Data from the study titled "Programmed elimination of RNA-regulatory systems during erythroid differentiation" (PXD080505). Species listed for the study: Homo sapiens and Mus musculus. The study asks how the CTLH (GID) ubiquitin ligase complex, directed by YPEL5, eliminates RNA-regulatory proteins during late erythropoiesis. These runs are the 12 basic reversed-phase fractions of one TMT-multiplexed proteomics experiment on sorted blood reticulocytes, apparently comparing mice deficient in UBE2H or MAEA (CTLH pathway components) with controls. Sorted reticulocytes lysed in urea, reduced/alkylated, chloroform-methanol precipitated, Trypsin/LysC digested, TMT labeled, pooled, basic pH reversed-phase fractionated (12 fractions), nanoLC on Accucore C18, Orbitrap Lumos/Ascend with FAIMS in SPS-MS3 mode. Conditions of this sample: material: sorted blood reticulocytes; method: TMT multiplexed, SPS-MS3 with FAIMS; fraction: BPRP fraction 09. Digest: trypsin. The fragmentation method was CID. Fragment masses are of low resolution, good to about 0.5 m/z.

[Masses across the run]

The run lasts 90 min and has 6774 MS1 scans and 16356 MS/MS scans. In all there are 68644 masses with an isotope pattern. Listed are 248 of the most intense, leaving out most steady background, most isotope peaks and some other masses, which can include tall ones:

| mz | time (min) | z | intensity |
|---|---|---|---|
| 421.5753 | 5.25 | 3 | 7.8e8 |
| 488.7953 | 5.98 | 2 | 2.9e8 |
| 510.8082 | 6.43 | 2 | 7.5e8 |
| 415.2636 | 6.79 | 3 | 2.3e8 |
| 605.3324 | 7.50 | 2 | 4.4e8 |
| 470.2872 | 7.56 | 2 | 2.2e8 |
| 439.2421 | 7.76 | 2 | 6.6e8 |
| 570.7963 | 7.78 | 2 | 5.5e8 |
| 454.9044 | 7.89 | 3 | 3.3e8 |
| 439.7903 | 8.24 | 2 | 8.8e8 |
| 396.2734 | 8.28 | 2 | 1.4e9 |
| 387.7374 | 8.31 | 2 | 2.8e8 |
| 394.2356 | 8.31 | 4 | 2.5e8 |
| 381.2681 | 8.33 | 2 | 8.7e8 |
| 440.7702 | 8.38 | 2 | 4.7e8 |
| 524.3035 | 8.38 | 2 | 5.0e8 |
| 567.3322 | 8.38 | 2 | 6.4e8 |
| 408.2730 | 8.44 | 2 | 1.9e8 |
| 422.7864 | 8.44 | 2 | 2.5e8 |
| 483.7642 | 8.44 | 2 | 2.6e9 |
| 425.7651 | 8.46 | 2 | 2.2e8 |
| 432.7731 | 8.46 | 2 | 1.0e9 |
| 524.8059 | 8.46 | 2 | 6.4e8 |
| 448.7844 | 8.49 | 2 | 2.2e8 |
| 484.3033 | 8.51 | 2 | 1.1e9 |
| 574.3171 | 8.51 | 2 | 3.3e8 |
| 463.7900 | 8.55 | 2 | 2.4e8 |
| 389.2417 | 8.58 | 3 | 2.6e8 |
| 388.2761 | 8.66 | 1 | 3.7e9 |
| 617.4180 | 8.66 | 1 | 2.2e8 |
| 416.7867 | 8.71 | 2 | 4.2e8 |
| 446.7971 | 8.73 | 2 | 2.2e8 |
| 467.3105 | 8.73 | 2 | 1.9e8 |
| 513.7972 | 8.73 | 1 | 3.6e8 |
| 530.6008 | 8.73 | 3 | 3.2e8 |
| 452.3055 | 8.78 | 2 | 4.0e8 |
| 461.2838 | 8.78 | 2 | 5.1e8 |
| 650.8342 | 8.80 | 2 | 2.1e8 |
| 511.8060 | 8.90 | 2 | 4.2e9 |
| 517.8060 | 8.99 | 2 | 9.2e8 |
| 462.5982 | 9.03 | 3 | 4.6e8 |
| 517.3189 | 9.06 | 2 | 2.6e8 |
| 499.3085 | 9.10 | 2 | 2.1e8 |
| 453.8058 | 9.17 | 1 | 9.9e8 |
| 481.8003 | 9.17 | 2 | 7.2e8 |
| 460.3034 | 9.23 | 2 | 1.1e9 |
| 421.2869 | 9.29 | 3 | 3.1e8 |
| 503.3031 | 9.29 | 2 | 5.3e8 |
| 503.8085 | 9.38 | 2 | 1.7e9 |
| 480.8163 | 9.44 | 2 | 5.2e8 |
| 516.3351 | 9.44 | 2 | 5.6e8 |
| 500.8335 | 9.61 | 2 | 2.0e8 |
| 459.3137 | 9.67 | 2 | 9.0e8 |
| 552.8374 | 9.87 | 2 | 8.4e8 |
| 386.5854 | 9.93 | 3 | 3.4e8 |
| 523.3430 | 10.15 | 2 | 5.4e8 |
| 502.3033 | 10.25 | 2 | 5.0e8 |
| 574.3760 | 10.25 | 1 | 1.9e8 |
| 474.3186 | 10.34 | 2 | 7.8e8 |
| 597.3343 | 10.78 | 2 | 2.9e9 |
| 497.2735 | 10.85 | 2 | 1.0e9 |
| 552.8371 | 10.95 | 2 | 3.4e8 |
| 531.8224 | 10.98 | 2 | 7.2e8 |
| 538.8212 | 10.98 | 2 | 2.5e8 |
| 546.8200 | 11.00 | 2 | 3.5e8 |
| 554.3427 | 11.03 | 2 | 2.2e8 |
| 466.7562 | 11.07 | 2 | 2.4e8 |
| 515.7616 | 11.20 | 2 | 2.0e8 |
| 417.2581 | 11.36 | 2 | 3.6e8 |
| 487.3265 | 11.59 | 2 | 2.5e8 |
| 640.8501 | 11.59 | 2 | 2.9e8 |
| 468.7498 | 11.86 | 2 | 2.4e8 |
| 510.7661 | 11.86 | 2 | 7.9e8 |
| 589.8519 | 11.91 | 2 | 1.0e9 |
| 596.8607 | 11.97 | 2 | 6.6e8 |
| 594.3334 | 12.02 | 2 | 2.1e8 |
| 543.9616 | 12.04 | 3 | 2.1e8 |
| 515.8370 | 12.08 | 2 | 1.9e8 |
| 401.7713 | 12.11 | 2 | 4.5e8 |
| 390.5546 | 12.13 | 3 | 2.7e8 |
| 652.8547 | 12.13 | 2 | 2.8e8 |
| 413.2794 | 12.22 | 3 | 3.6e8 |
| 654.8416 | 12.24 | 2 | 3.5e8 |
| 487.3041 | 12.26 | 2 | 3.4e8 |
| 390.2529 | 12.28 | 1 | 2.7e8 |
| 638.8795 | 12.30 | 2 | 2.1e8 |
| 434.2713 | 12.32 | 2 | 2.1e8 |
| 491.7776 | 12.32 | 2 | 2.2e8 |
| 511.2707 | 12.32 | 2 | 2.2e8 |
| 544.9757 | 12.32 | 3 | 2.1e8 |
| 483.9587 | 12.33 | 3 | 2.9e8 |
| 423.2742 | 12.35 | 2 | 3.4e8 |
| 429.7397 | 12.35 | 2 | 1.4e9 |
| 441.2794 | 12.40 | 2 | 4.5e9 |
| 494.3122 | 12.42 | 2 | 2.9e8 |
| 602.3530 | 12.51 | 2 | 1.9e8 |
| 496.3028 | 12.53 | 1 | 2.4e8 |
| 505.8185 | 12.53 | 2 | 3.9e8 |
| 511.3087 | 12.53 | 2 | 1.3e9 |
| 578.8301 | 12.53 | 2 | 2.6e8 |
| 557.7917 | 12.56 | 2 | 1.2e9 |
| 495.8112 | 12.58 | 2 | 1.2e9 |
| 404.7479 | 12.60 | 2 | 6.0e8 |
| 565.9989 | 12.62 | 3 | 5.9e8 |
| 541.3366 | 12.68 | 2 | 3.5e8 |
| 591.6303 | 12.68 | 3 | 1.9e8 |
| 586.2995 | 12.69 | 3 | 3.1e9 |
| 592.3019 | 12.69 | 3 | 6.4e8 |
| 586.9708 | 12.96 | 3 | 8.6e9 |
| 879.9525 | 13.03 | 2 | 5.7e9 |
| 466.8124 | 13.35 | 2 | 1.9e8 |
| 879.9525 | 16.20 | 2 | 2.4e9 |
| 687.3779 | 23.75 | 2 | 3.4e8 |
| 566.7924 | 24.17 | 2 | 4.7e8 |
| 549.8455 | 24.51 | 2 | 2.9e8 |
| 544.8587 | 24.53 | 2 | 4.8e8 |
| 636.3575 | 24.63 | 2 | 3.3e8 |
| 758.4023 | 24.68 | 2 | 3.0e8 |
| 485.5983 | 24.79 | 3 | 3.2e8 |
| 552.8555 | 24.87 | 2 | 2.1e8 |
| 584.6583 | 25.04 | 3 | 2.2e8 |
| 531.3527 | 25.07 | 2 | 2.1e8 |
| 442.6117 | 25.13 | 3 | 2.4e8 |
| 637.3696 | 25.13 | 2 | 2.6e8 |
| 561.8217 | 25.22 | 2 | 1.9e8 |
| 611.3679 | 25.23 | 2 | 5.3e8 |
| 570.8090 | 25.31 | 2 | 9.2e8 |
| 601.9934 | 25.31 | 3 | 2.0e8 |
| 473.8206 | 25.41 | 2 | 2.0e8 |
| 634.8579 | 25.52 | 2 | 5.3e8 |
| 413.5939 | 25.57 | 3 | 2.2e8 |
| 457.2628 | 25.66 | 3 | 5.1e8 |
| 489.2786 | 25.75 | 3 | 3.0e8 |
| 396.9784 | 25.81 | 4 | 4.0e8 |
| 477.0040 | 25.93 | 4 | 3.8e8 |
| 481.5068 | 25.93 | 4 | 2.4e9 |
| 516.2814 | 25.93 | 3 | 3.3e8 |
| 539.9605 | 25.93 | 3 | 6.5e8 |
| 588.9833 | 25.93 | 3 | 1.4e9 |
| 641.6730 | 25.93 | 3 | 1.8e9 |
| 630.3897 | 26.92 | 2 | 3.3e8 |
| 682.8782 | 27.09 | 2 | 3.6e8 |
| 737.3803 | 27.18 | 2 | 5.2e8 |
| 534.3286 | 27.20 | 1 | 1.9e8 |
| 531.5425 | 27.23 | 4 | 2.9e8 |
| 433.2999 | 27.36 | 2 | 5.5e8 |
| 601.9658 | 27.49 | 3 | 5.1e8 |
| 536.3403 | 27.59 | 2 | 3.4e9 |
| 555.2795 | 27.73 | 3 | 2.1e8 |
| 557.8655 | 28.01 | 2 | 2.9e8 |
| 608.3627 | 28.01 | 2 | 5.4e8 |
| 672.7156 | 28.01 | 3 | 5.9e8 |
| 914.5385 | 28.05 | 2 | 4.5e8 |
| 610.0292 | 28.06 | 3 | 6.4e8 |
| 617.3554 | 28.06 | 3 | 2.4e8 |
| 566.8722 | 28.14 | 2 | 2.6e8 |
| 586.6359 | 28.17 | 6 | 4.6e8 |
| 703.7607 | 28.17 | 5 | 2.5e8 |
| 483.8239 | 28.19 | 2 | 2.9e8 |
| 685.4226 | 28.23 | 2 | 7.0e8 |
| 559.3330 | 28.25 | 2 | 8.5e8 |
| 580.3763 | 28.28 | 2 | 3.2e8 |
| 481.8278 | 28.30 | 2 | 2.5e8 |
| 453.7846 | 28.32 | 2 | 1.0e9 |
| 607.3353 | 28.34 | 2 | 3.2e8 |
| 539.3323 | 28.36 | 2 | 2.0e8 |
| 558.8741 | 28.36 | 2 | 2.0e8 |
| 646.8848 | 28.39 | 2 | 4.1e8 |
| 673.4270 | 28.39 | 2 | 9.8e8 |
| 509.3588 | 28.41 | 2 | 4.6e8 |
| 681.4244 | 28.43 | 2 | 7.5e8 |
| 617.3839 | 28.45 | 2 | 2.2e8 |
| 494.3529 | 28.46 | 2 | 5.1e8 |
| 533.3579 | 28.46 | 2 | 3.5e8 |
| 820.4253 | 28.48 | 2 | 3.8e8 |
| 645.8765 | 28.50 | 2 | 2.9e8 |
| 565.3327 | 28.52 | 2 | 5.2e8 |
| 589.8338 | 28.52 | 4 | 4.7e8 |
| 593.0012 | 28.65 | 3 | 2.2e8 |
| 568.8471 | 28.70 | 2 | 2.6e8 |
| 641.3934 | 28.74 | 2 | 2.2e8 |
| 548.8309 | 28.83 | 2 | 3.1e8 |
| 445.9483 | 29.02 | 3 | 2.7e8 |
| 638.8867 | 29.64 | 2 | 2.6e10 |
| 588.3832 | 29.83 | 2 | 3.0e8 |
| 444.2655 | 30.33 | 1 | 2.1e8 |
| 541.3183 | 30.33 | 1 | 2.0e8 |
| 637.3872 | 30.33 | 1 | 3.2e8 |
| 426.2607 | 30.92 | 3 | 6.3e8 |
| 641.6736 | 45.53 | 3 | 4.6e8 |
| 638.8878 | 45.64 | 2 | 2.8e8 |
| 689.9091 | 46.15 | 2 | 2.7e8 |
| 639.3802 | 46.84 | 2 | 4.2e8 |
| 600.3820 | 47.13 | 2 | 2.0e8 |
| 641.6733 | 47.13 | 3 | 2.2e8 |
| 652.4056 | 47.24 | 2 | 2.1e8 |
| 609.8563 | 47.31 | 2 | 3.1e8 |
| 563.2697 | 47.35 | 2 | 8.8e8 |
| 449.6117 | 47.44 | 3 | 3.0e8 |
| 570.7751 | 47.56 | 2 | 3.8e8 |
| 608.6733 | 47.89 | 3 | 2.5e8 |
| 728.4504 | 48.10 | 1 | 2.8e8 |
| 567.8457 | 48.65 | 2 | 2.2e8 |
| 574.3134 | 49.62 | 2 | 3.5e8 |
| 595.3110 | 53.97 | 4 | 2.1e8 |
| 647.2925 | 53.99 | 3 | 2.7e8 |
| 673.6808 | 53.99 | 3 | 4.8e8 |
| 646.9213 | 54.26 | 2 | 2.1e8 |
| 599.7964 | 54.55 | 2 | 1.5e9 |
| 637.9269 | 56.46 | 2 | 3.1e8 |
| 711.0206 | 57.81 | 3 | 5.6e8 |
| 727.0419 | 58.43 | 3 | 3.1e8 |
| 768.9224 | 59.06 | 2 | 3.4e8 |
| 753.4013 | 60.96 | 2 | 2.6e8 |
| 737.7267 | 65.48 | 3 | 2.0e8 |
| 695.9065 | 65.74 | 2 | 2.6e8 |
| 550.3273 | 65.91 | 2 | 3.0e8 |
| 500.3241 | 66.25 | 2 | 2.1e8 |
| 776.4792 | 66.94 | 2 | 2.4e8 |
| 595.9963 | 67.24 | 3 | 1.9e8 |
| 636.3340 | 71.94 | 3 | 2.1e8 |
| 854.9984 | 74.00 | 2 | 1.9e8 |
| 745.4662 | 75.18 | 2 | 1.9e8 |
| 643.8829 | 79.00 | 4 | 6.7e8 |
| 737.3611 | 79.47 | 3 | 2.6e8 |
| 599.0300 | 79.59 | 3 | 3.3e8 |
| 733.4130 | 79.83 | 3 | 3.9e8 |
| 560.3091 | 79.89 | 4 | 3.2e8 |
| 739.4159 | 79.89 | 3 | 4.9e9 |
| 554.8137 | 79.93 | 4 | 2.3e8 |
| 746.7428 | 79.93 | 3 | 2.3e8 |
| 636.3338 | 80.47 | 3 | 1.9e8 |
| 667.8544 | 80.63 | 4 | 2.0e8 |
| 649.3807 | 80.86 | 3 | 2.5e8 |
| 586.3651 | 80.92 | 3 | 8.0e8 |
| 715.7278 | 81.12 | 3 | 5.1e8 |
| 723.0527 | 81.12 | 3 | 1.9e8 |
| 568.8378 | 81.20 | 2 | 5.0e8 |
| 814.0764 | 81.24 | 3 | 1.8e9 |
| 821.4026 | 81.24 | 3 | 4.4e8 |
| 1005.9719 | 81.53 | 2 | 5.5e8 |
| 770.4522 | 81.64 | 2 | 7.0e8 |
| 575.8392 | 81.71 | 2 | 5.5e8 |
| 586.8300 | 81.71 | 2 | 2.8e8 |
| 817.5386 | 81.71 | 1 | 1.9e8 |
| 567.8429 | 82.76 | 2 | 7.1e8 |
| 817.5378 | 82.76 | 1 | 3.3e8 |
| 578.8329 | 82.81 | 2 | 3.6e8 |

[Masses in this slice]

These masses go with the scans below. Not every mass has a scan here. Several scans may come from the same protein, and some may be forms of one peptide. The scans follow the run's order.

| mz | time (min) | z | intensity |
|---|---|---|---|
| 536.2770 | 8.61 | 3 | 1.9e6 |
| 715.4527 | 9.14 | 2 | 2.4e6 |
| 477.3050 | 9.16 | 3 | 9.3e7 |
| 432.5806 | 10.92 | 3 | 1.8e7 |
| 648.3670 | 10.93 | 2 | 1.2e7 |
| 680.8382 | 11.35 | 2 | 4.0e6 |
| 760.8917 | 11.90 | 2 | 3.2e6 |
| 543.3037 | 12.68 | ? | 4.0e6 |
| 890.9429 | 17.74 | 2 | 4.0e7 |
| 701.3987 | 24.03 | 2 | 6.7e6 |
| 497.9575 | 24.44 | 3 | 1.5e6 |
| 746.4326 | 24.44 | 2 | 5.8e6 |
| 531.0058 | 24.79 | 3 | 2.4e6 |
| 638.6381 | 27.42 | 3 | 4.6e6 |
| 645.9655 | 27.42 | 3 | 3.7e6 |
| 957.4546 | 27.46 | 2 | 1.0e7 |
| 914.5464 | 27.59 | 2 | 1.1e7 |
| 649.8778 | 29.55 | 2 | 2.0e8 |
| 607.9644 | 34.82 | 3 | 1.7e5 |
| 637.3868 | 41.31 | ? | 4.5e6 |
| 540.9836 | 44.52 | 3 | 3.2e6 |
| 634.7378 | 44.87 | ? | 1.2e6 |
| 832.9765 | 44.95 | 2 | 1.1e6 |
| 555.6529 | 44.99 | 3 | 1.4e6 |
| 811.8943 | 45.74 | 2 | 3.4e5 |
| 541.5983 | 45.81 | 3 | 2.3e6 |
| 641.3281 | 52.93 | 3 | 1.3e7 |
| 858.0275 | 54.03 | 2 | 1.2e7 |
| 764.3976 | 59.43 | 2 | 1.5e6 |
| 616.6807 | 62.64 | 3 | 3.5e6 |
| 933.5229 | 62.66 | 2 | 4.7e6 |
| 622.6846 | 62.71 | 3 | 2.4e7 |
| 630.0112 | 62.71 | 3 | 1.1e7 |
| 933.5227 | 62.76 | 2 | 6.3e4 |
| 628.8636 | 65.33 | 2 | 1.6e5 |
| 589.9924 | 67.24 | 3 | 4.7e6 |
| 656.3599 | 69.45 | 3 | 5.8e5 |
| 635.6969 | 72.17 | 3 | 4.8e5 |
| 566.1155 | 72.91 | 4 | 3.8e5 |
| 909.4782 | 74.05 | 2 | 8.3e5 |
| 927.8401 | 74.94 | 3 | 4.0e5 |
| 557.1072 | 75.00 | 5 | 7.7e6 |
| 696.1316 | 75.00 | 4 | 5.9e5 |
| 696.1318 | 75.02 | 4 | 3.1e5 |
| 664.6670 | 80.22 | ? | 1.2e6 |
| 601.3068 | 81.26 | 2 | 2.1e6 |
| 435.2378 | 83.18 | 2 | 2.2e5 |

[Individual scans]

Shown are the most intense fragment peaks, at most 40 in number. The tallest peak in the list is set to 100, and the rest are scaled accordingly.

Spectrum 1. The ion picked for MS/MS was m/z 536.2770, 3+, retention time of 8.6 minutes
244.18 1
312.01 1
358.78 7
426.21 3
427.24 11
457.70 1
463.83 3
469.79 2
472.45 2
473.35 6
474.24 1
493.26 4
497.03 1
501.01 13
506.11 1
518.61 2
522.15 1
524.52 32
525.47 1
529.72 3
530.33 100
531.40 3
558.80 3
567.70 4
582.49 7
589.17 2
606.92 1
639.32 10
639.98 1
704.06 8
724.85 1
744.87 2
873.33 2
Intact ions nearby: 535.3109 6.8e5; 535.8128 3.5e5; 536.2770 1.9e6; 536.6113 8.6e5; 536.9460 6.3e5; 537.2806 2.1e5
ID: EAENYFHSRPK[TMT6plex]
Confidence: very strong, 99%
Assignments: 530.33 p-18(3+); 501.01 y6(2+); 427.24 y5(2+) or b4-17; 639.32 y8(2+); 704.06 y9(2+); 582.49 y7(2+); 358.78 y4(2+); 473.35 y2; 567.70 b9(2+); 558.80 b9-18(2+); 426.21 b4-18; 469.79 y9(3+); 589.17 b5-18; 474.24 y2 isotope

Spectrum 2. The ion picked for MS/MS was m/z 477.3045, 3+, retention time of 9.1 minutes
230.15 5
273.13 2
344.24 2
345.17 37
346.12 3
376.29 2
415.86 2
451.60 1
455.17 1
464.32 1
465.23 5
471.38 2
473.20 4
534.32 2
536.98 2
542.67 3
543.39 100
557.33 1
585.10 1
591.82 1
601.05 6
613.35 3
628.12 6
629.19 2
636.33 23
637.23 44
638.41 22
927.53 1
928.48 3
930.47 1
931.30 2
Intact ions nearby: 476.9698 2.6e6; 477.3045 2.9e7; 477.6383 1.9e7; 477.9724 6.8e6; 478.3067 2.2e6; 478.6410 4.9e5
ID: [TMT6plex]-DPSAK[TMT6plex]PK[TMT6plex]
Confidence: very strong, 99%
Assignments: 543.39 y6(2+); 345.17 b1; 473.20 y2; 534.32 y6-18(2+); 415.86 y3(2+)

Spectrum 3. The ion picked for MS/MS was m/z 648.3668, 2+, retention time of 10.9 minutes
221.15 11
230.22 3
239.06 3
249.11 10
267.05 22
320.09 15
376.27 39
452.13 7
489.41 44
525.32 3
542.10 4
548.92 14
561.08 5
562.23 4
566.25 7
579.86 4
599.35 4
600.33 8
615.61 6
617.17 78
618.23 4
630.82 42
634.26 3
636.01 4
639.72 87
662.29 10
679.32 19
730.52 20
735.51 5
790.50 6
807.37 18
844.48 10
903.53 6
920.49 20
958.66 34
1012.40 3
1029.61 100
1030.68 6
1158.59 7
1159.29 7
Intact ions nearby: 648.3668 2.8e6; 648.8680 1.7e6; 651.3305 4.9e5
ID: HEANNLQLK[TMT6plex]
Confidence: very strong, 99%
Assignments: 1029.61 y7; 639.72 p-18(2+); 489.41 y2; 376.27 y1; 958.66 y6; 267.05 b2; 920.49 b8; 730.52 y4; 679.32 b6; 807.37 b7; 320.09 b3-18; 844.48 y5; 662.29 b6-17; 249.11 b2-18; 600.33 y3-17; 452.13 b4; 566.25 b5; 1158.59 y8; 903.53 b8-17; 1030.68 y7 isotope; 599.35 y3-18; 579.86 y8(2+); 239.06 a2

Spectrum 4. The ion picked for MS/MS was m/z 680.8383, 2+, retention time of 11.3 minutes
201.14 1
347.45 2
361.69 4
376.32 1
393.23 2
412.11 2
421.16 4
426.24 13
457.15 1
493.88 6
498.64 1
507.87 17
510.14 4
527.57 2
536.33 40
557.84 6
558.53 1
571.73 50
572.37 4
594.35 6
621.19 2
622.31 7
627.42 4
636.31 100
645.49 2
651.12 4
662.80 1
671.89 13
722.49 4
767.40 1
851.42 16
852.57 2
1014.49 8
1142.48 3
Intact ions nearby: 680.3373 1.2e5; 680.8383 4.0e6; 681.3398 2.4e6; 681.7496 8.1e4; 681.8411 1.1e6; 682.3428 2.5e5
ID: [TMT6plex]-IGGHGAEYGAEA
Confidence: very strong, 99%
Assignments: 636.31 b11(2+); 571.73 b10(2+); 536.33 b9(2+); 507.87 b8(2+); 851.42 b7; 671.89 p-18(2+); 426.24 b7(2+); 1014.49 b8; 594.35 b4; 722.49 b6; 510.14 y5; 651.12 b5; 361.69 b6(2+); 1142.48 b10; 852.57 b7 isotope

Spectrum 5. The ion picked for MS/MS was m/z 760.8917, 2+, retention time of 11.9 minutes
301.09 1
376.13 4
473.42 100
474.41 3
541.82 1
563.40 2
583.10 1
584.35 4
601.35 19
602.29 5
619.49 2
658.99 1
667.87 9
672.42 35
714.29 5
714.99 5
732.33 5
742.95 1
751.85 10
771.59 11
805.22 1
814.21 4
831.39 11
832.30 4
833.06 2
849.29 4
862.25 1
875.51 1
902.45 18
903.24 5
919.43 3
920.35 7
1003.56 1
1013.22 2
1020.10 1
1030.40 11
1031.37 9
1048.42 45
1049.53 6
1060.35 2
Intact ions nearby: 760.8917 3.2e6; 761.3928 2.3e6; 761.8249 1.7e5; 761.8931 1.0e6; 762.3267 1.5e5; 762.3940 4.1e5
ID: SVNC[Carbamidomethyl]GTMVAQPK[TMT6plex]
Confidence: very strong, 99%
Assignments: 473.42 y2; 1048.42 b10; 672.42 y4; 601.35 y3; 902.45 y6; 1030.40 b10-18; 771.59 y5; 831.39 b8-18; 751.85 p-18(2+); 667.87 y10(2+); 920.35 b9; 1049.53 b10 isotope; 732.33 b7-18; 376.13 y1; 849.29 b8; 584.35 y3-17; 474.41 y2 isotope; 301.09 b3

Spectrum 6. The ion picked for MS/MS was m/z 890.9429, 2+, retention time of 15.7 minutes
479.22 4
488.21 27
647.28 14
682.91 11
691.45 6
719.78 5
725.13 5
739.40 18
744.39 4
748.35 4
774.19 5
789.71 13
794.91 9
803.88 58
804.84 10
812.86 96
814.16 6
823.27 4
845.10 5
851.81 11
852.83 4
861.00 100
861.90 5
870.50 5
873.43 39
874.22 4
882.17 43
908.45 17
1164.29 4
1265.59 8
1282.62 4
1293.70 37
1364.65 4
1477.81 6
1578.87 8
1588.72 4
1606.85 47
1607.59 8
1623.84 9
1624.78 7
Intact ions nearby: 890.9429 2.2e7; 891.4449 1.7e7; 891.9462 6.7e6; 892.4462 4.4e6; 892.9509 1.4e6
ID: unknown

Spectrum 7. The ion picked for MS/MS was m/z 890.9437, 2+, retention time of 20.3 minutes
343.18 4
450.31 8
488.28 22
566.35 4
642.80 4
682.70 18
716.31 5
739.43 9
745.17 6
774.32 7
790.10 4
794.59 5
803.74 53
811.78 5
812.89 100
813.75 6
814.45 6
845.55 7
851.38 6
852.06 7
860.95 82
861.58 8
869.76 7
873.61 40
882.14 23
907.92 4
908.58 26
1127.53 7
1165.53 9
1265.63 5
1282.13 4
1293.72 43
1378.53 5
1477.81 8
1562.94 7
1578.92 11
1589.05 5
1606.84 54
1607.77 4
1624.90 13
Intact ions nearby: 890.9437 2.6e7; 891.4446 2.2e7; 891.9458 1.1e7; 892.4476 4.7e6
ID: [TMT6plex]-IGGHGAEYGAEALER with a sodium ion in place of a proton (+21.982 Da); the site is not settled
Confidence: strong, 90%
Assignments: 1606.84 b14; 1293.72 b11; 873.61 b7; 908.58 y8; 882.14 p-18(2+); 488.28 y4; 1578.92 a14; 739.43 b13(2+); 1477.81 b13; 845.55 a7; 1265.63 a11; 1607.77 b14 isotope

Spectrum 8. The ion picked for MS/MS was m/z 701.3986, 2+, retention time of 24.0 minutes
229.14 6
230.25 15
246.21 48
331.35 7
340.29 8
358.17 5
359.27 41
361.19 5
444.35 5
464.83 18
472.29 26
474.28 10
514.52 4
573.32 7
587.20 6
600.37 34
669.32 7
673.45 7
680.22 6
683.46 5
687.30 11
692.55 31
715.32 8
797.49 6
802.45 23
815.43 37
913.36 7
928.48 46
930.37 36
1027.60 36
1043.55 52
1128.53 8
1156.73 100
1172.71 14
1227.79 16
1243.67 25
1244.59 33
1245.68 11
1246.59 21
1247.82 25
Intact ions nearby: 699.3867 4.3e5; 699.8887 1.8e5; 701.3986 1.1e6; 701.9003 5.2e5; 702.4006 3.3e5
ID: [TMT6plex]-ELQSQIVEAR
Confidence: very strong, 99%
Assignments: 1156.73 b8; 1043.55 y9; 246.21 y2; 928.48 b6; 359.27 b1; 815.43 b5; 930.37 y8; 1027.60 b7; 600.37 b3; 692.55 p-18(2+); 472.29 b2; 802.45 y7; 1227.79 b9; 687.30 b4; 474.28 y4; 715.32 y6; 1128.53 a8; 331.35 a1; 669.32 b4-18; 913.36 y8-17; 797.49 b5-18; 587.20 y5; 229.14 y2-17; 444.35 a2

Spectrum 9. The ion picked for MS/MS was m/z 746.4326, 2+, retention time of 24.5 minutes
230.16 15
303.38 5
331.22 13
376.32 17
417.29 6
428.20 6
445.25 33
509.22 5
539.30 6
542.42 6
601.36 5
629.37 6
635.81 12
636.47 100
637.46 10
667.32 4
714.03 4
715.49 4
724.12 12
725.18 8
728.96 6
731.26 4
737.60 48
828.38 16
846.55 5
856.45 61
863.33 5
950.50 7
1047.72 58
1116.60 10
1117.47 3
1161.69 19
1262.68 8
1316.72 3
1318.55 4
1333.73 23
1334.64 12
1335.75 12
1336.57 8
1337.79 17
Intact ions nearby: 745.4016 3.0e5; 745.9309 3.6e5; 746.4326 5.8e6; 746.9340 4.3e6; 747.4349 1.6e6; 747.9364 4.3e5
ID: [TMT6plex]-TNPSNLPYK[TMT6plex]
Confidence: very strong, 99%
Assignments: 636.47 y3; 856.45 b6; 1047.72 y7; 737.60 p-18(2+); 445.25 b2; 1161.69 y8; 376.32 y1; 331.22 b1; 1116.60 b8; 637.46 y3 isotope; 950.50 y6; 417.29 a2; 542.42 b3; 539.30 y2; 428.20 b2-17; 629.37 b4; 601.36 a4; 846.55 y5-17; 303.38 a1; 715.49 a5; 1117.47 b8 isotope

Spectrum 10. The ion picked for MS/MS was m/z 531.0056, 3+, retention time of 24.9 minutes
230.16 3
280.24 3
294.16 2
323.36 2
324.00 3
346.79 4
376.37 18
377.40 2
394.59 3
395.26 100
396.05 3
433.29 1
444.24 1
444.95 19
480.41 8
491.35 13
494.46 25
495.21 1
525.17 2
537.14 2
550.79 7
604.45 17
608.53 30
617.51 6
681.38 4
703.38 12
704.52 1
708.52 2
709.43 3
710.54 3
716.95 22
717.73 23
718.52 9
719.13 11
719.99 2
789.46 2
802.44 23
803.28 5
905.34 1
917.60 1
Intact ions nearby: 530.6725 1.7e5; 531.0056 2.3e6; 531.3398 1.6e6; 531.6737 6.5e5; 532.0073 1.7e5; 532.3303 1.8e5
ID: [TMT6plex]-K[TMT6plex]SDVVLDK[TMT6plex]
Confidence: very strong, 99%
Assignments: 395.26 b3(2+); 608.53 b7(2+); 494.46 b5(2+); 802.44 y5; 444.95 b4(2+); 376.37 y1; 604.45 y3; 491.35 y2; 703.38 y4; 550.79 b6(2+); 803.28 y5 isotope; 525.17 p-18(3+); 377.40 y1 isotope; 917.60 y6; 704.52 y4 isotope

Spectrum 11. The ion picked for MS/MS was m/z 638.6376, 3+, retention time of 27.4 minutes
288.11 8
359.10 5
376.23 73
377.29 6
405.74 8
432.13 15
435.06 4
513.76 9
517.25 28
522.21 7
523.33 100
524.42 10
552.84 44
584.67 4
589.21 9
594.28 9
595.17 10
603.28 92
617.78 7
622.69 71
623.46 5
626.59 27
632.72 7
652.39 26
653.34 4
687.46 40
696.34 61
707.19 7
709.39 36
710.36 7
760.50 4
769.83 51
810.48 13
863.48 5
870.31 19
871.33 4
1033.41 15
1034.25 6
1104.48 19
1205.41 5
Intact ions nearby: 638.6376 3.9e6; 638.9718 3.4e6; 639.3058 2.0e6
ID: [TMT6plex]-C[Carbamidomethyl]DSDYYATGEFK[TMT6plex]
Confidence: very strong, 99%
Assignments: 523.33 y2; 603.28 b8(2+); 376.23 y1; 622.69 b9-18(2+); 696.34 b10(2+); 769.83 b11(2+); 552.84 b7(2+); 687.46 b10-18(2+); 709.39 y4; 517.25 b6(2+); 652.39 y3; 870.31 b5; 1104.48 b7; 1033.41 b6; 810.48 y5; 524.42 y2 isotope; 513.76 y7-18(2+); 594.28 b8-18(2+); 405.74 y5(2+); 632.72 p-18(3+); 710.36 y4 isotope; 707.19 b4; 1034.25 b6 isotope; 377.29 y1 isotope; 863.48 y6-18; 1205.41 b8; 653.34 y3 isotope; 871.33 b5 isotope

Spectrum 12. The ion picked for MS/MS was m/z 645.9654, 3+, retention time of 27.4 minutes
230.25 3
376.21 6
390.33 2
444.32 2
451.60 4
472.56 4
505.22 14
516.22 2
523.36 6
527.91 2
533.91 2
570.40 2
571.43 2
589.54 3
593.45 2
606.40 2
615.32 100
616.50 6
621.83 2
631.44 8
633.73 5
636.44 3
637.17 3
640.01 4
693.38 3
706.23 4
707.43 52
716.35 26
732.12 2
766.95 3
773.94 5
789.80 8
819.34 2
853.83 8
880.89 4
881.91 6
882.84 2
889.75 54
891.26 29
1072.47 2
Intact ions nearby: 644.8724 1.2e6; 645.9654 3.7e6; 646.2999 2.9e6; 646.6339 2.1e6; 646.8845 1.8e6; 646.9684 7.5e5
ID: [TMT6plex]-C[Carbamidomethyl]DSDYYATGEFK[TMT6plex], carrying a sodium ion in place of a proton (+21.982 Da) at an undetermined site
Confidence: strong, 90%
Assignments: 615.32 y8(2+); 707.43 b10(2+) or b4; 716.35 y10(2+); 505.22 b2; 631.44 b9(2+); 376.21 y1; 523.36 y2; 773.94 y11(2+); 606.40 y8-18(2+)

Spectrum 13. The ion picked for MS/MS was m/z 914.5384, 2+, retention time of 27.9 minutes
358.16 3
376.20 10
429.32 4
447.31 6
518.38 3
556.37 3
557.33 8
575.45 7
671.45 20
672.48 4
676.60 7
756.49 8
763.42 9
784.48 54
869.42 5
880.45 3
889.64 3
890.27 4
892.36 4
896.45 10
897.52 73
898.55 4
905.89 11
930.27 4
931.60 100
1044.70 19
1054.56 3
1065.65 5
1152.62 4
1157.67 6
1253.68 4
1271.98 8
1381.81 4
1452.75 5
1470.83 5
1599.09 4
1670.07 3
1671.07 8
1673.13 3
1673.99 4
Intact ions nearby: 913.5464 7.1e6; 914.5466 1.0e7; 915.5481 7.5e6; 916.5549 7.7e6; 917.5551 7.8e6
ID: [TMT6plex]-GAAQNIIPASTGAAK[TMT6plex]
Confidence: very strong, 99%
Assignments: 931.60 y8; 897.52 b7; 784.48 b6; 671.45 b5; 1044.70 y9; 905.89 p-18(2+); 376.20 y1; 763.42 y6; 557.33 b4; 756.49 a6; 676.60 y5; 575.45 y4; 447.31 y2; 1157.67 y10; 1470.83 y13; 1452.75 b14; 1065.65 b9; 672.48 b5 isotope; 1152.62 b10; 1253.68 b11; 898.55 b7 isotope; 880.45 b7-17; 358.16 b2; 518.38 y3

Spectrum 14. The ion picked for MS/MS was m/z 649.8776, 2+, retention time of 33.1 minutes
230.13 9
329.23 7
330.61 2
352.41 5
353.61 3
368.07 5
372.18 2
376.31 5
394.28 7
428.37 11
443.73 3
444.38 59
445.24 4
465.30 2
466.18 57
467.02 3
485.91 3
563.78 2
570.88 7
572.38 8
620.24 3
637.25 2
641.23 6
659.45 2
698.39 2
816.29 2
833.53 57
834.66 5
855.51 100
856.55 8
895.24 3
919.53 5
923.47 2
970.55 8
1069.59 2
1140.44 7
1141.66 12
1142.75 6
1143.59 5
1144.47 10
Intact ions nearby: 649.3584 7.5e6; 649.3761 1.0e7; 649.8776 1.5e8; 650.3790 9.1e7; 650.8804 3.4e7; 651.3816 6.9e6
ID: [TMT6plex]-VDPVNFK[TMT6plex] with a sodium ion in place of a proton (+21.982 Da); the site is not settled
Confidence: strong, 90%
Assignments: 833.53 y5; 466.18 b2; 970.55 y6; 329.23 b1; 834.66 y5 isotope; 376.31 y1; 485.91 y6(2+); 467.02 b2 isotope; 637.25 y3; 923.47 b6

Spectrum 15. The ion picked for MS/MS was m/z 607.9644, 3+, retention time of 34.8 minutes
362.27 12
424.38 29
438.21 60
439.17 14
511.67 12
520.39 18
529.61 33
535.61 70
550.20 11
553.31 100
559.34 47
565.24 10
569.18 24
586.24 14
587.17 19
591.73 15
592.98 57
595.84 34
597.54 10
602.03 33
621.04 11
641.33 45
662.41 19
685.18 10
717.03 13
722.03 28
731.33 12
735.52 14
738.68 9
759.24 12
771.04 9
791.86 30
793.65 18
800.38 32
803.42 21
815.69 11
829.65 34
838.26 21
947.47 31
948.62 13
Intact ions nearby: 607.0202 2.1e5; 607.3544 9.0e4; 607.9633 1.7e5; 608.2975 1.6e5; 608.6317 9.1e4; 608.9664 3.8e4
ID: [TMT6plex]-TYFPHFDVSHGSAQ
Confidence: very strong, 99%
Assignments: 438.21 b5(2+); 559.34 b13(3+); 641.33 b3; 829.65 b13-18(2+); 602.03 p-18(3+); 800.38 y8; 947.47 y9; 722.03 b10-18(2+); 569.18 b7(2+) or y6-17; 662.41 b9(2+); 591.73 y11(2+); 586.24 y6; 948.62 y9 isotope; 731.33 b10(2+); 362.27 y4; 685.18 y7

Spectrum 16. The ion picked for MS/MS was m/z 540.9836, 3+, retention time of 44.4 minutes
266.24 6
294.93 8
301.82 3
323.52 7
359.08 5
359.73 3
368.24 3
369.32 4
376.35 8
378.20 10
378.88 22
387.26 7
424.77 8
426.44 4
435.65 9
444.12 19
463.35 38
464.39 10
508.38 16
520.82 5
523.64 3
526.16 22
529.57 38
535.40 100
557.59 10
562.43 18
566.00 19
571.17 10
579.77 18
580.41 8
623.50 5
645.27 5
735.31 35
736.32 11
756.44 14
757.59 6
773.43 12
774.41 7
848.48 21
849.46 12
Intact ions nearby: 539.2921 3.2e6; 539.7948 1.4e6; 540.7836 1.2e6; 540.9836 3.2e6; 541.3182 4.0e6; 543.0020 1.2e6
ID: [TMT6plex]-FQTEIQT[Dehydrated]VSK[TMT6plex]
Confidence: strong, 90%
Assignments: 463.35 y2; 735.31 b4; 848.48 b5; 444.12 y6(2+); 579.77 b8(2+); 562.43 y3; 508.38 y7(2+); 756.44 y5-17; 849.46 b5 isotope; 773.43 y5; 736.32 b4 isotope; 464.39 y2 isotope; 376.35 y1; 424.77 b5(2+); 387.26 y5(2+); 774.41 y5 isotope; 757.59 y5-17 isotope

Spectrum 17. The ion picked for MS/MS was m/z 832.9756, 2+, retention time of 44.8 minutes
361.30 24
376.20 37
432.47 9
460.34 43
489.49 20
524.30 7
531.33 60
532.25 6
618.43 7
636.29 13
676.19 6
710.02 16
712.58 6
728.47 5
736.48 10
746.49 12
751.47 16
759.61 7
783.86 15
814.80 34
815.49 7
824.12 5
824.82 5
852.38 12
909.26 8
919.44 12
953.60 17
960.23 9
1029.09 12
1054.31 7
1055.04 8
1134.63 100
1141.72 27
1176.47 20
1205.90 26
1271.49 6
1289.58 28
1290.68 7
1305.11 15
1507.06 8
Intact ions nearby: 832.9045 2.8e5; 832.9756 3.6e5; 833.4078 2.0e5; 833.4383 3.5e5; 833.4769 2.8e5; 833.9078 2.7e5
ID: [TMT6plex]-MVAPQYQELK[TMT6plex]
Confidence: very strong, 99%
Assignments: 1134.63 y7; 531.33 b3; 460.34 b2; 376.20 y1; 1289.58 b9; 1205.90 y8; 361.30 b1; 489.49 y2; 1176.47 b8; 919.44 b6; 746.49 y4; 432.47 a2; 618.43 y3; 1290.68 b9 isotope; 532.25 b3 isotope; 1271.49 b9-18; 824.12 p-18(2+); 824.82 p-17(2+)

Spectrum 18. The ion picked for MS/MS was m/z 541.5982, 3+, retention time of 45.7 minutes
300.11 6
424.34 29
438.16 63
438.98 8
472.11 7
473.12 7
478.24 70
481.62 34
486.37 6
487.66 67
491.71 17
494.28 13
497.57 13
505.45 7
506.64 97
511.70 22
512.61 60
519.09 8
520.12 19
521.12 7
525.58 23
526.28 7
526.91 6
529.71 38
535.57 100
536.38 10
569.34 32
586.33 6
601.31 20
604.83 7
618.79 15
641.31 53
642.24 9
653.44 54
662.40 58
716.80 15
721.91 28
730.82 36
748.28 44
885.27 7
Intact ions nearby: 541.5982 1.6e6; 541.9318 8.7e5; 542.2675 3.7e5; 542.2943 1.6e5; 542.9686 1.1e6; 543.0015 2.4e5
Relative to scan 15, the neutral mass is about 199.10 Da lighter. Recurring here: scan 15's b3, b5(2+) and b9(2+). Moved by the same mass, divided by the ion's charge: that scan's y7 to 486.37 (y5 here), y8 to 601.31 (y6 here), y9 to 748.28 (y7 here), y11(2+) to 491.71 (y9(2+) here).
ID: [TMT6plex]-TYFPHFDVSHGS
Confidence: very strong, 99%
Assignments: 535.57 p-18(3+); 506.64 b11(3+); 487.66 b10(3+); 438.16 b5(2+); 662.40 b9(2+); 653.44 b9-18(2+); 641.31 b3; 748.28 y7; 730.82 b10(2+); 569.34 b7(2+); 721.91 b10-18(2+); 511.70 b6(2+); 601.31 y6; 491.71 y9(2+); 618.79 b8(2+); 494.28 b2; 642.24 b3 isotope; 885.27 y8; 300.11 y3; 486.37 y5

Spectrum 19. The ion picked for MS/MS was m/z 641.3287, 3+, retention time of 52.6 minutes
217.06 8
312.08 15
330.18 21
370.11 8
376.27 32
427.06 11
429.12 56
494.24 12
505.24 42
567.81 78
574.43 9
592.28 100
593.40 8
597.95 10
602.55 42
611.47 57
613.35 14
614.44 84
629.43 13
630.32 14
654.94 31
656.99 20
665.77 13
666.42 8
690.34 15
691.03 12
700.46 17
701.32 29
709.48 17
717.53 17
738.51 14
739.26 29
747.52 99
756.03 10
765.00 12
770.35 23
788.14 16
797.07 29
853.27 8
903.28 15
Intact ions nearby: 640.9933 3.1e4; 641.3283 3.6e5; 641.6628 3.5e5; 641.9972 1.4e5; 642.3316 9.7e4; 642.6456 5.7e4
ID: [Acetyl]-ASEVNASSPALNFSEK[TMT6plex]
Confidence: very strong, 99%
Assignments: 592.28 y3; 747.52 y12(2+); 614.44 b6; 567.81 y8(2+); 611.47 y9(2+); 429.12 b4; 505.24 y2; 376.27 y1; 654.94 y10(2+); 701.32 b7; 739.26 y4; 797.07 y13(2+); 770.35 b8-18; 330.18 b3; 656.99 b13-18(2+); 700.46 b14-18(2+); 709.48 b14(2+); 788.14 b8 or y13-18(2+); 690.34 y11(2+); 312.08 b3-18; 738.51 y12-18(2+); 665.77 b13(2+); 765.00 b15-18(2+); 370.11 y4(2+); 853.27 y5; 593.40 y3 isotope

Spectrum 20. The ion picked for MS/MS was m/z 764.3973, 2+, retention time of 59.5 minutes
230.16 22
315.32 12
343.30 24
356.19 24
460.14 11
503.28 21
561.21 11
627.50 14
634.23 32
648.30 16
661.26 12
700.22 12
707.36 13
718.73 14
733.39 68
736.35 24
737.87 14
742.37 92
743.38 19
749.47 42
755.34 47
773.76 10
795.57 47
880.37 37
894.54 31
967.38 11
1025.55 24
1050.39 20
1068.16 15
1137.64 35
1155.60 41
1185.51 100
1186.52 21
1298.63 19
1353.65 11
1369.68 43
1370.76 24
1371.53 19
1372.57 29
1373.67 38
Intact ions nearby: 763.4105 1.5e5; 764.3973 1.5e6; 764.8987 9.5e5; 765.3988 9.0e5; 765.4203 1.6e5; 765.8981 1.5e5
ID: [TMT6plex]-IC[Carbamidomethyl]MVFSTSPTR
Confidence: very strong, 99%
Assignments: 1185.51 y10; 733.39 b4; 795.57 y7; 755.34 p-18(2+); 1155.60 b8; 880.37 b5; 1137.64 b8-18; 634.23 b3; 894.54 y8; 343.30 b1; 356.19 y3-17; 1025.55 y9; 1186.52 y10 isotope; 503.28 b2; 648.30 y6; 315.32 a1; 460.14 y4; 561.21 y5; 1353.65 b10; 967.38 b6

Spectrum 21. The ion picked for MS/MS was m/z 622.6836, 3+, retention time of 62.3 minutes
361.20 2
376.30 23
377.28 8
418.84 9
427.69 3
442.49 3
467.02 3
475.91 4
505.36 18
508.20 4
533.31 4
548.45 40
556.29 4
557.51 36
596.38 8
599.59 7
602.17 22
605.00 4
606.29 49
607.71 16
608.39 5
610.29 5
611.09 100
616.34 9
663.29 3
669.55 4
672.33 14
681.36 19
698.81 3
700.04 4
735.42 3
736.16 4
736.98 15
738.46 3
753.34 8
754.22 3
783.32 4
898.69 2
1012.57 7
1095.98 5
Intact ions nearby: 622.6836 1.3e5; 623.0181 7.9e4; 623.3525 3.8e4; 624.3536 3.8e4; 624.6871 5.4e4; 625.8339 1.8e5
ID: [TMT6plex]-VINLNDNTFTEK[TMT6plex]
Confidence: very strong, 99%
Assignments: 606.29 y3; 548.45 b8-18(2+); 557.51 b8(2+); 376.30 y1; 681.36 b10(2+); 505.36 y2; 736.98 b11-18(2+); 672.33 b10-18(2+); 377.28 y1 isotope; 753.34 y4; 1012.57 b7; 599.59 y8(2+); 783.32 b5; 556.29 b3; 669.55 b4; 754.22 y4 isotope; 735.42 y4-18; 427.69 y5(2+)

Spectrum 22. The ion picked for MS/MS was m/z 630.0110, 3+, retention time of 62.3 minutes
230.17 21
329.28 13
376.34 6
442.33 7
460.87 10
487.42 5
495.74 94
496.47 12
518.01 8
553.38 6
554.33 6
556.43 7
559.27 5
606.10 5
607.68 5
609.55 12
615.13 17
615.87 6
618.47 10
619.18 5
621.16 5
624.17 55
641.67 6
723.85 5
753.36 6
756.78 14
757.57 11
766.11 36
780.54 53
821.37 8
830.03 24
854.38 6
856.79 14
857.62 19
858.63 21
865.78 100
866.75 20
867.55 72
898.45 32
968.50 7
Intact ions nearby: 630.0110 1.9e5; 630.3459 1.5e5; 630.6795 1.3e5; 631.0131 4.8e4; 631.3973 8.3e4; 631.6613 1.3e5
Relative to scan 21, this peptide measures about 21.98 Da heavier. The peaks in common include scan 21's b3, y1 and y4.
ID: [TMT6plex]-VINLNDNTFTEK[TMT6plex] with a sodium ion in place of a proton (+21.982 Da); the site is not settled
Confidence: strong, 90%
Assignments: 624.17 p-18(3+); 780.54 y11(2+); 756.78 b11(2+); 329.28 b1; 460.87 b6(2+); 518.01 b7(2+); 556.43 b3; 968.50 y6; 442.33 b2; 376.34 y1; 753.36 y4; 854.38 y5; 553.38 y7(2+); 559.27 b8-18(2+); 487.42 y2-18; 723.85 y10(2+)

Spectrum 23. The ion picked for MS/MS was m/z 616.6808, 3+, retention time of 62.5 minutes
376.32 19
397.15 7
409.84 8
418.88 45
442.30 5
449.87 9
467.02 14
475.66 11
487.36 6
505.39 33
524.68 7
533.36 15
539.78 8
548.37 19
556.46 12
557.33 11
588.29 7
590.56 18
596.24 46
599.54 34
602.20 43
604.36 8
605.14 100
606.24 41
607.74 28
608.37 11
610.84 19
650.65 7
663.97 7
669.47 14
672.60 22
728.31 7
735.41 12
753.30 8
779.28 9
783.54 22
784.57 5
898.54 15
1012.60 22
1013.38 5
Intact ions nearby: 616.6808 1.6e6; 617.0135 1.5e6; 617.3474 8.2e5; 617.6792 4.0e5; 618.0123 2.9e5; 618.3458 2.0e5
ID: none found

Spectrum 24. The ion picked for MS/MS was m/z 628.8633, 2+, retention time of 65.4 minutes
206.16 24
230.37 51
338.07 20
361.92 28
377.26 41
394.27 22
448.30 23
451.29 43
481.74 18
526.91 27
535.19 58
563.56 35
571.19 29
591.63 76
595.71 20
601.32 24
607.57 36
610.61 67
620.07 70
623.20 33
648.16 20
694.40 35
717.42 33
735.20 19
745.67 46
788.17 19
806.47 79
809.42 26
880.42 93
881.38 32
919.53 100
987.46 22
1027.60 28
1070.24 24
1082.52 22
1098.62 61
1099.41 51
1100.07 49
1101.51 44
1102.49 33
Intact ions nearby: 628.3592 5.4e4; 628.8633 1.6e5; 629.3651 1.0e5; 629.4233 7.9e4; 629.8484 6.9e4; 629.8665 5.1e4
ID: [TMT6plex]-FASLSALYR
Confidence: very strong, 99%
Assignments: 919.53 b7; 880.42 y8; 806.47 b6; 620.07 p-18(2+); 535.19 b3; 451.29 y3; 377.26 b1; 717.42 b5-18; 881.38 y8 isotope; 361.92 y6(2+); 809.42 y7; 448.30 b2; 1082.52 b8; 338.07 y2

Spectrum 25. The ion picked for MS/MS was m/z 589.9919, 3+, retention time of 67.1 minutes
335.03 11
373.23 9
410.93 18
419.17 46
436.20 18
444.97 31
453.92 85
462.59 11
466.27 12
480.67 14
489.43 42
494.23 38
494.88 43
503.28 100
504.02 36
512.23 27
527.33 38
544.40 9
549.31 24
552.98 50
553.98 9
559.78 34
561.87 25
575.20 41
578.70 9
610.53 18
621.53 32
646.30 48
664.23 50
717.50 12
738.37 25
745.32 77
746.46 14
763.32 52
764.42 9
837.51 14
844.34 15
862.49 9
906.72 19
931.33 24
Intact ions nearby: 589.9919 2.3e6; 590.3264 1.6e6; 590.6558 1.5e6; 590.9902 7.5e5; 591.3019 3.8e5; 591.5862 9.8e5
ID: [TMT6plex]-VPTPNVS[Dehydrated]VVDLTC[Carbamidomethyl]R
Confidence: strong, 85%
Assignments: 503.28 b8(2+); 453.92 b7(2+); 763.32 y6; 664.23 y5; 552.98 b9(2+); 494.23 b8-18(2+); 527.33 b3; 621.53 y11(2+); 444.97 b7-18(2+); 738.37 b5; 549.31 y4; 931.33 y8; 436.20 y3; 610.53 b10(2+); 837.51 b6; 717.50 b12(2+); 466.27 y8(2+); 335.03 y2; 764.42 y6 isotope; 862.49 y7

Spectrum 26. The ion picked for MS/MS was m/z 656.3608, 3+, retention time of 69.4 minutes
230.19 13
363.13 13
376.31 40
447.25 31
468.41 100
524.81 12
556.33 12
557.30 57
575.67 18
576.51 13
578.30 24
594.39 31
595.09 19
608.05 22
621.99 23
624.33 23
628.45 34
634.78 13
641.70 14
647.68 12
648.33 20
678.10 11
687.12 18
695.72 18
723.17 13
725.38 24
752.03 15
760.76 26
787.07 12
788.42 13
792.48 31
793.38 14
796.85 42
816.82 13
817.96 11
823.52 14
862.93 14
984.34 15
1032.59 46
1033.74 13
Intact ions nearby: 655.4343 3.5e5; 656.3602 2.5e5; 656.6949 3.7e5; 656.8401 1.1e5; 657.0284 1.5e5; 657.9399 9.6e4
ID: NATVHPGLELPLMM[Oxidation]AK[TMT6plex]
Confidence: weak, 50%
Close rivals: NATVHPGLELPLM[Oxidation]MAK[TMT6plex] (very weak, 35%)
These differ only in where the modification sits.
Assignments, taking the likeliest candidate: 468.41 y6(2+); 1032.59 b10; 796.85 b15(2+); 376.31 y1; 447.25 y2; 594.39 y3; 760.76 b14(2+); 725.38 y4; 621.99 b12(2+); 752.03 b14-18(2+); 723.17 y11(2+); 1033.74 b10 isotope; 556.33 b11-18(2+); 524.81 y7(2+)

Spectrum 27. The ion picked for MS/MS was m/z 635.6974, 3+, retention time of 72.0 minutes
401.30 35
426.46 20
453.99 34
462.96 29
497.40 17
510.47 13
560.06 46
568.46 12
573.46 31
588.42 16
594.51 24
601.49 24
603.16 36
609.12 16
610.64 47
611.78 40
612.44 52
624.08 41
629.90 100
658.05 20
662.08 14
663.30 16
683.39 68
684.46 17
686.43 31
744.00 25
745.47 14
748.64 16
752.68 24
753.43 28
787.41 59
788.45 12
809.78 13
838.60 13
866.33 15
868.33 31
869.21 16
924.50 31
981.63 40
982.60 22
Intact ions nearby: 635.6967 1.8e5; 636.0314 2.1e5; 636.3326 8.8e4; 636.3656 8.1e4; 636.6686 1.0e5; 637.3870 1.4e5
ID: [TMT6plex]-PVAADGQLHTLGDLLR
Confidence: very strong, 99%
Assignments: 629.90 p-18(3+); 683.39 b5; 787.41 y7; 610.64 b10(2+); 560.06 b9(2+); 981.63 b8; 401.30 y3; 573.46 y5; 686.43 y6; 868.33 b7; 924.50 y8; 462.96 y8(2+); 744.00 b13-18(2+); 601.49 b10-18(2+); 982.60 b8 isotope; 426.46 b2; 658.05 b11-18(2+); 684.46 b5 isotope; 497.40 b3; 869.21 b7 isotope; 866.33 b15(2+); 809.78 b14(2+); 510.47 y9-18(2+); 568.46 b4; 788.45 y7 isotope

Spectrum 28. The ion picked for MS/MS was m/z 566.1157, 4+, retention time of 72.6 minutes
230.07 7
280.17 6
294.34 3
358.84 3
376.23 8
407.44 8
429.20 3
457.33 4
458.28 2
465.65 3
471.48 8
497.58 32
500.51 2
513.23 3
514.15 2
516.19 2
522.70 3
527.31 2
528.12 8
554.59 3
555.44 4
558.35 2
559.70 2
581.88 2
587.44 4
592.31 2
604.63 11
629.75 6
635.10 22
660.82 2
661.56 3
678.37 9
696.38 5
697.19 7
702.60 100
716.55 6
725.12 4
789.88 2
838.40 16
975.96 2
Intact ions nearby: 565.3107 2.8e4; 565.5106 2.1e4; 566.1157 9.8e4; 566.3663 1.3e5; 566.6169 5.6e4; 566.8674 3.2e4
ID: [TMT6plex]-K[TMT6plex]PEQIVDFLK[TMT6plex]K[TMT6plex]
Confidence: very strong, 99%
Assignments: 497.58 y4(2+); 635.10 b7(2+); 838.40 y10(2+); 604.63 y6(2+); 376.23 y1; 407.44 b3(2+); 528.12 b5(2+); 471.48 b4(2+); 725.12 y8(2+); 587.44 b1; 294.34 b1(2+)

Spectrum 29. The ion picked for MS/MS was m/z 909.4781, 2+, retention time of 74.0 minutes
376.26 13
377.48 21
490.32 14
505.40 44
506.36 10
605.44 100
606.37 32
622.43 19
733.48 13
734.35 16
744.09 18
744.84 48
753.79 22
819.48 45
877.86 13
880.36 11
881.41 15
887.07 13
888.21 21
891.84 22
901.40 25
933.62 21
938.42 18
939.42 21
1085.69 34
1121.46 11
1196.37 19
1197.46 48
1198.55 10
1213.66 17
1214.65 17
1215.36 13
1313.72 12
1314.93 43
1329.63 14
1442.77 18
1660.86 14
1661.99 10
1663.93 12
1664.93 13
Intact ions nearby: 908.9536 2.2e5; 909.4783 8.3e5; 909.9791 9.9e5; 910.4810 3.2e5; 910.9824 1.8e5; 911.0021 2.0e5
ID: [TMT6plex]-FIDQFGFNDEK[TMT6plex]
Confidence: very strong, 99%
Assignments: 605.44 b3; 505.40 y2; 1085.69 y7; 606.37 b3 isotope; 901.40 p-17(2+); 377.48 b1; 938.42 y6; 1442.77 b10; 1213.66 y8; 734.35 y4; 881.41 y5; 490.32 b2; 376.26 y1; 733.48 b4; 1313.72 b9; 880.36 b5; 506.36 y2 isotope

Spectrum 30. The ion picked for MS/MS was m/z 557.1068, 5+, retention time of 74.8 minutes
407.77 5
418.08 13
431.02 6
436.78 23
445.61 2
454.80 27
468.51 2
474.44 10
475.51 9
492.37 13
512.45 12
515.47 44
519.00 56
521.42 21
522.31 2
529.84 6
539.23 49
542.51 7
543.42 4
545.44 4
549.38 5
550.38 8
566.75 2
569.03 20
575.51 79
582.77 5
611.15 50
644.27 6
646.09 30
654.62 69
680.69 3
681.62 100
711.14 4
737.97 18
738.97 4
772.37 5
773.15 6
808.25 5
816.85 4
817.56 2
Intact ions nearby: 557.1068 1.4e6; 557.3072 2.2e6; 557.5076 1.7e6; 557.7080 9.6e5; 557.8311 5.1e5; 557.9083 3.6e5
ID: [TMT6plex]-NAAGHLDDLPGALSALSDLHAHK[TMT6plex]
Confidence: very strong, 99%
Assignments: 681.62 b12(2+); 575.51 y8(2+); 654.62 y10(2+); 519.00 y7(2+); 611.15 y9(2+); 646.09 b11(2+); 454.80 b7(2+); 569.03 b9(2+); 418.08 y5(2+); 512.45 b8(2+); 474.44 y11(3+); 711.14 y11(2+)

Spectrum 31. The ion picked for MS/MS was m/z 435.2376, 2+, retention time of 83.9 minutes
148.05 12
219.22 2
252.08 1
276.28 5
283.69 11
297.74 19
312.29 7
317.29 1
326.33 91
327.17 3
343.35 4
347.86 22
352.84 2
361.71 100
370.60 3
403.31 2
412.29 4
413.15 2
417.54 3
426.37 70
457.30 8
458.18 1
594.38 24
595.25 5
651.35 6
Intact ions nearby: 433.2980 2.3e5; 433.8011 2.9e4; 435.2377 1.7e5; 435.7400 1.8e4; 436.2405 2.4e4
Compared with scan 4, the neutral mass is about 491.20 Da lighter. The peaks in common include scan 4's b4, b5 and b6(2+). Moved by the same mass, divided by the ion's charge: that scan's b10(2+) to 326.33 (b5(2+) here).
ID: [TMT6plex]-IGGHGAE
Confidence: very strong, 98%
Assignments: 361.71 b6(2+); 326.33 b5(2+); 426.37 p-18(2+); 594.38 b4; 297.74 b4(2+); 148.05 y1; 457.30 b3; 651.35 b5; 595.25 b4 isotope; 276.28 y3; 343.35 b1; 219.22 y2; 458.18 b3 isotope

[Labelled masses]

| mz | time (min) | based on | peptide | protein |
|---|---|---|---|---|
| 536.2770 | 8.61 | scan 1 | EAENYFHSRPK[TMT6plex] | Pnpo |
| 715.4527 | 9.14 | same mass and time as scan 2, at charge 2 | [TMT6plex]-DPSAK[TMT6plex]PK[TMT6plex] | Rfesd |
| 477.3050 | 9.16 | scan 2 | [TMT6plex]-DPSAK[TMT6plex]PK[TMT6plex] | Rfesd |
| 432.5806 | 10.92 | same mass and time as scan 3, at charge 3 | HEANNLQLK[TMT6plex] | Stip1 |
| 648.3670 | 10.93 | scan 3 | HEANNLQLK[TMT6plex] | Stip1 |
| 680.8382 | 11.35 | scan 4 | [TMT6plex]-IGGHGAEYGAEA | Hba (or a close relative) |
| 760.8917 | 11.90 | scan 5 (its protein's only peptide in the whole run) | SVNC[Carbamidomethyl]GTMVAQPK[TMT6plex] | Septin7 (rests on one peptide) |
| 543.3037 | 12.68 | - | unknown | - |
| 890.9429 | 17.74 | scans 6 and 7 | [TMT6plex]-IGGHGAEYGAEALER + a sodium ion in place of a proton (+21.982 Da) (site open) | Hba (or a close relative) |
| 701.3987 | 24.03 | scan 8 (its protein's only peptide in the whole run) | [TMT6plex]-ELQSQIVEAR | Dpm3 (rests on one peptide) |
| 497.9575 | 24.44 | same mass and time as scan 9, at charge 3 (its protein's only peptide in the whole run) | [TMT6plex]-TNPSNLPYK[TMT6plex] | Mettl27 (rests on one peptide) |
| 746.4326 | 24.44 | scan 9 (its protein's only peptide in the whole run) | [TMT6plex]-TNPSNLPYK[TMT6plex] | Mettl27 (rests on one peptide) |
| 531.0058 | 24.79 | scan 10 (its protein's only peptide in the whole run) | [TMT6plex]-K[TMT6plex]SDVVLDK[TMT6plex] | UPF0235 protein C15orf40 homolog (Q9CRC3) (or a close relative) (rests on one peptide) |
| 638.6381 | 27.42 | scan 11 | [TMT6plex]-C[Carbamidomethyl]DSDYYATGEFK[TMT6plex] | Rfesd |
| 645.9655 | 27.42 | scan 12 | [TMT6plex]-C[Carbamidomethyl]DSDYYATGEFK[TMT6plex] plus a sodium ion in place of a proton (+21.982 Da), site not determined | Rfesd |
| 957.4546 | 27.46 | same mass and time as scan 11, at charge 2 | [TMT6plex]-C[Carbamidomethyl]DSDYYATGEFK[TMT6plex] | Rfesd |
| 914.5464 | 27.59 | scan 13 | [TMT6plex]-GAAQNIIPASTGAAK[TMT6plex] | Gapdh |
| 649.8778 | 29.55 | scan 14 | [TMT6plex]-VDPVNFK[TMT6plex], carrying a sodium ion in place of a proton (+21.982 Da) at an undetermined site | Hba (or a close relative) |
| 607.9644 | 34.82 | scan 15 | [TMT6plex]-TYFPHFDVSHGSAQ | Hba (or a close relative) |
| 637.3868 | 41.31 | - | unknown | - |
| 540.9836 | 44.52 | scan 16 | [TMT6plex]-FQTEIQT[Dehydrated]VSK[TMT6plex] | Dars1 |
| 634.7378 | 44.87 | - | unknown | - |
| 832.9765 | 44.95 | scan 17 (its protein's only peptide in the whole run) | [TMT6plex]-MVAPQYQELK[TMT6plex] | Pir (rests on one peptide) |
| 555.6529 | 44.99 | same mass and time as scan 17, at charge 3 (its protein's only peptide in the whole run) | [TMT6plex]-MVAPQYQELK[TMT6plex] | Pir (rests on one peptide) |
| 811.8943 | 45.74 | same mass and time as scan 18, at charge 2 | [TMT6plex]-TYFPHFDVSHGS | Hba (or a close relative) |
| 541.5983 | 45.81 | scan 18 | [TMT6plex]-TYFPHFDVSHGS | Hba (or a close relative) |
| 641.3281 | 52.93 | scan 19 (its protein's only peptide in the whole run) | [Acetyl]-ASEVNASSPALNFSEK[TMT6plex] | Tbcel (rests on one peptide) |
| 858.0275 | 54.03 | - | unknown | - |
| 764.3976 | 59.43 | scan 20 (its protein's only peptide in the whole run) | [TMT6plex]-IC[Carbamidomethyl]MVFSTSPTR | Cib1 (rests on one peptide) |
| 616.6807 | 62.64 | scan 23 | unknown | - |
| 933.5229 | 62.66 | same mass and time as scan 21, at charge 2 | [TMT6plex]-VINLNDNTFTEK[TMT6plex] | Rangap1 |
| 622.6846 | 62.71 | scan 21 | [TMT6plex]-VINLNDNTFTEK[TMT6plex] | Rangap1 |
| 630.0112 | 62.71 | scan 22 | [TMT6plex]-VINLNDNTFTEK[TMT6plex], carrying a sodium ion in place of a proton (+21.982 Da) at an undetermined site | Rangap1 |
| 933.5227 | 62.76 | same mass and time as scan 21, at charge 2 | [TMT6plex]-VINLNDNTFTEK[TMT6plex] | Rangap1 |
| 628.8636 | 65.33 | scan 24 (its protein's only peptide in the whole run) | [TMT6plex]-FASLSALYR | Nudt19 (rests on one peptide) |
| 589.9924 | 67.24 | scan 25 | [TMT6plex]-VPTPNVS[Dehydrated]VVDLTC[Carbamidomethyl]R | Gapdh (or a close relative) |
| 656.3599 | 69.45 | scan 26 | NATVHPGLELPLMM[Oxidation]AK[TMT6plex] (site uncertain) | Prpsap1 |
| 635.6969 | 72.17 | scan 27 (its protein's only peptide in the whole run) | [TMT6plex]-PVAADGQLHTLGDLLR | Atg5 (rests on one peptide) |
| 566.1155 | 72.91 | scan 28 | [TMT6plex]-K[TMT6plex]PEQIVDFLK[TMT6plex]K[TMT6plex] | Ppp6r3 |
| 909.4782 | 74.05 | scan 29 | [TMT6plex]-FIDQFGFNDEK[TMT6plex] | Ppp6r3 |
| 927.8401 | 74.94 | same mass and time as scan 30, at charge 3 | [TMT6plex]-NAAGHLDDLPGALSALSDLHAHK[TMT6plex] | a variant or close relative of Hba |
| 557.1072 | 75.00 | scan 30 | [TMT6plex]-NAAGHLDDLPGALSALSDLHAHK[TMT6plex] | a variant or close relative of Hba |
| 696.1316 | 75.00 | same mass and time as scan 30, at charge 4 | [TMT6plex]-NAAGHLDDLPGALSALSDLHAHK[TMT6plex] | a variant or close relative of Hba |
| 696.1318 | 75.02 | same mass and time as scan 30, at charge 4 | [TMT6plex]-NAAGHLDDLPGALSALSDLHAHK[TMT6plex] | a variant or close relative of Hba |
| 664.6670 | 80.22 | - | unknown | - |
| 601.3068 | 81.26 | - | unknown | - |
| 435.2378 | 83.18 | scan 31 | [TMT6plex]-IGGHGAE | Hba (or a close relative) |

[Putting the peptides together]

- Scans 2, 11 and 12: 2 peptides of Rieske domain-containing protein (Rfesd, Q8K2P6). These scans cover residues 103-109 and 140-151 of its 157 residues.
- Scans 4, 7, 14, 15, 18, 30 and 31: 7 peptides of Hemoglobin subunit alpha (Hba, P01942) or of its close relatives.
- Scans 13 and 25: 2 peptides of Glyceraldehyde-3-phosphate dehydrogenase (Gapdh, P16858). These scans cover residues 199-213 and 233-246 of its 333 residues. 1 of the peptides could also come from a close relative.
- Scans 28 and 29: 2 peptides of Serine/threonine-protein phosphatase 6 regulatory subunit 3 (Ppp6r3, Q922D4). These scans cover residues 135-145 and 529-539 of its 844 residues.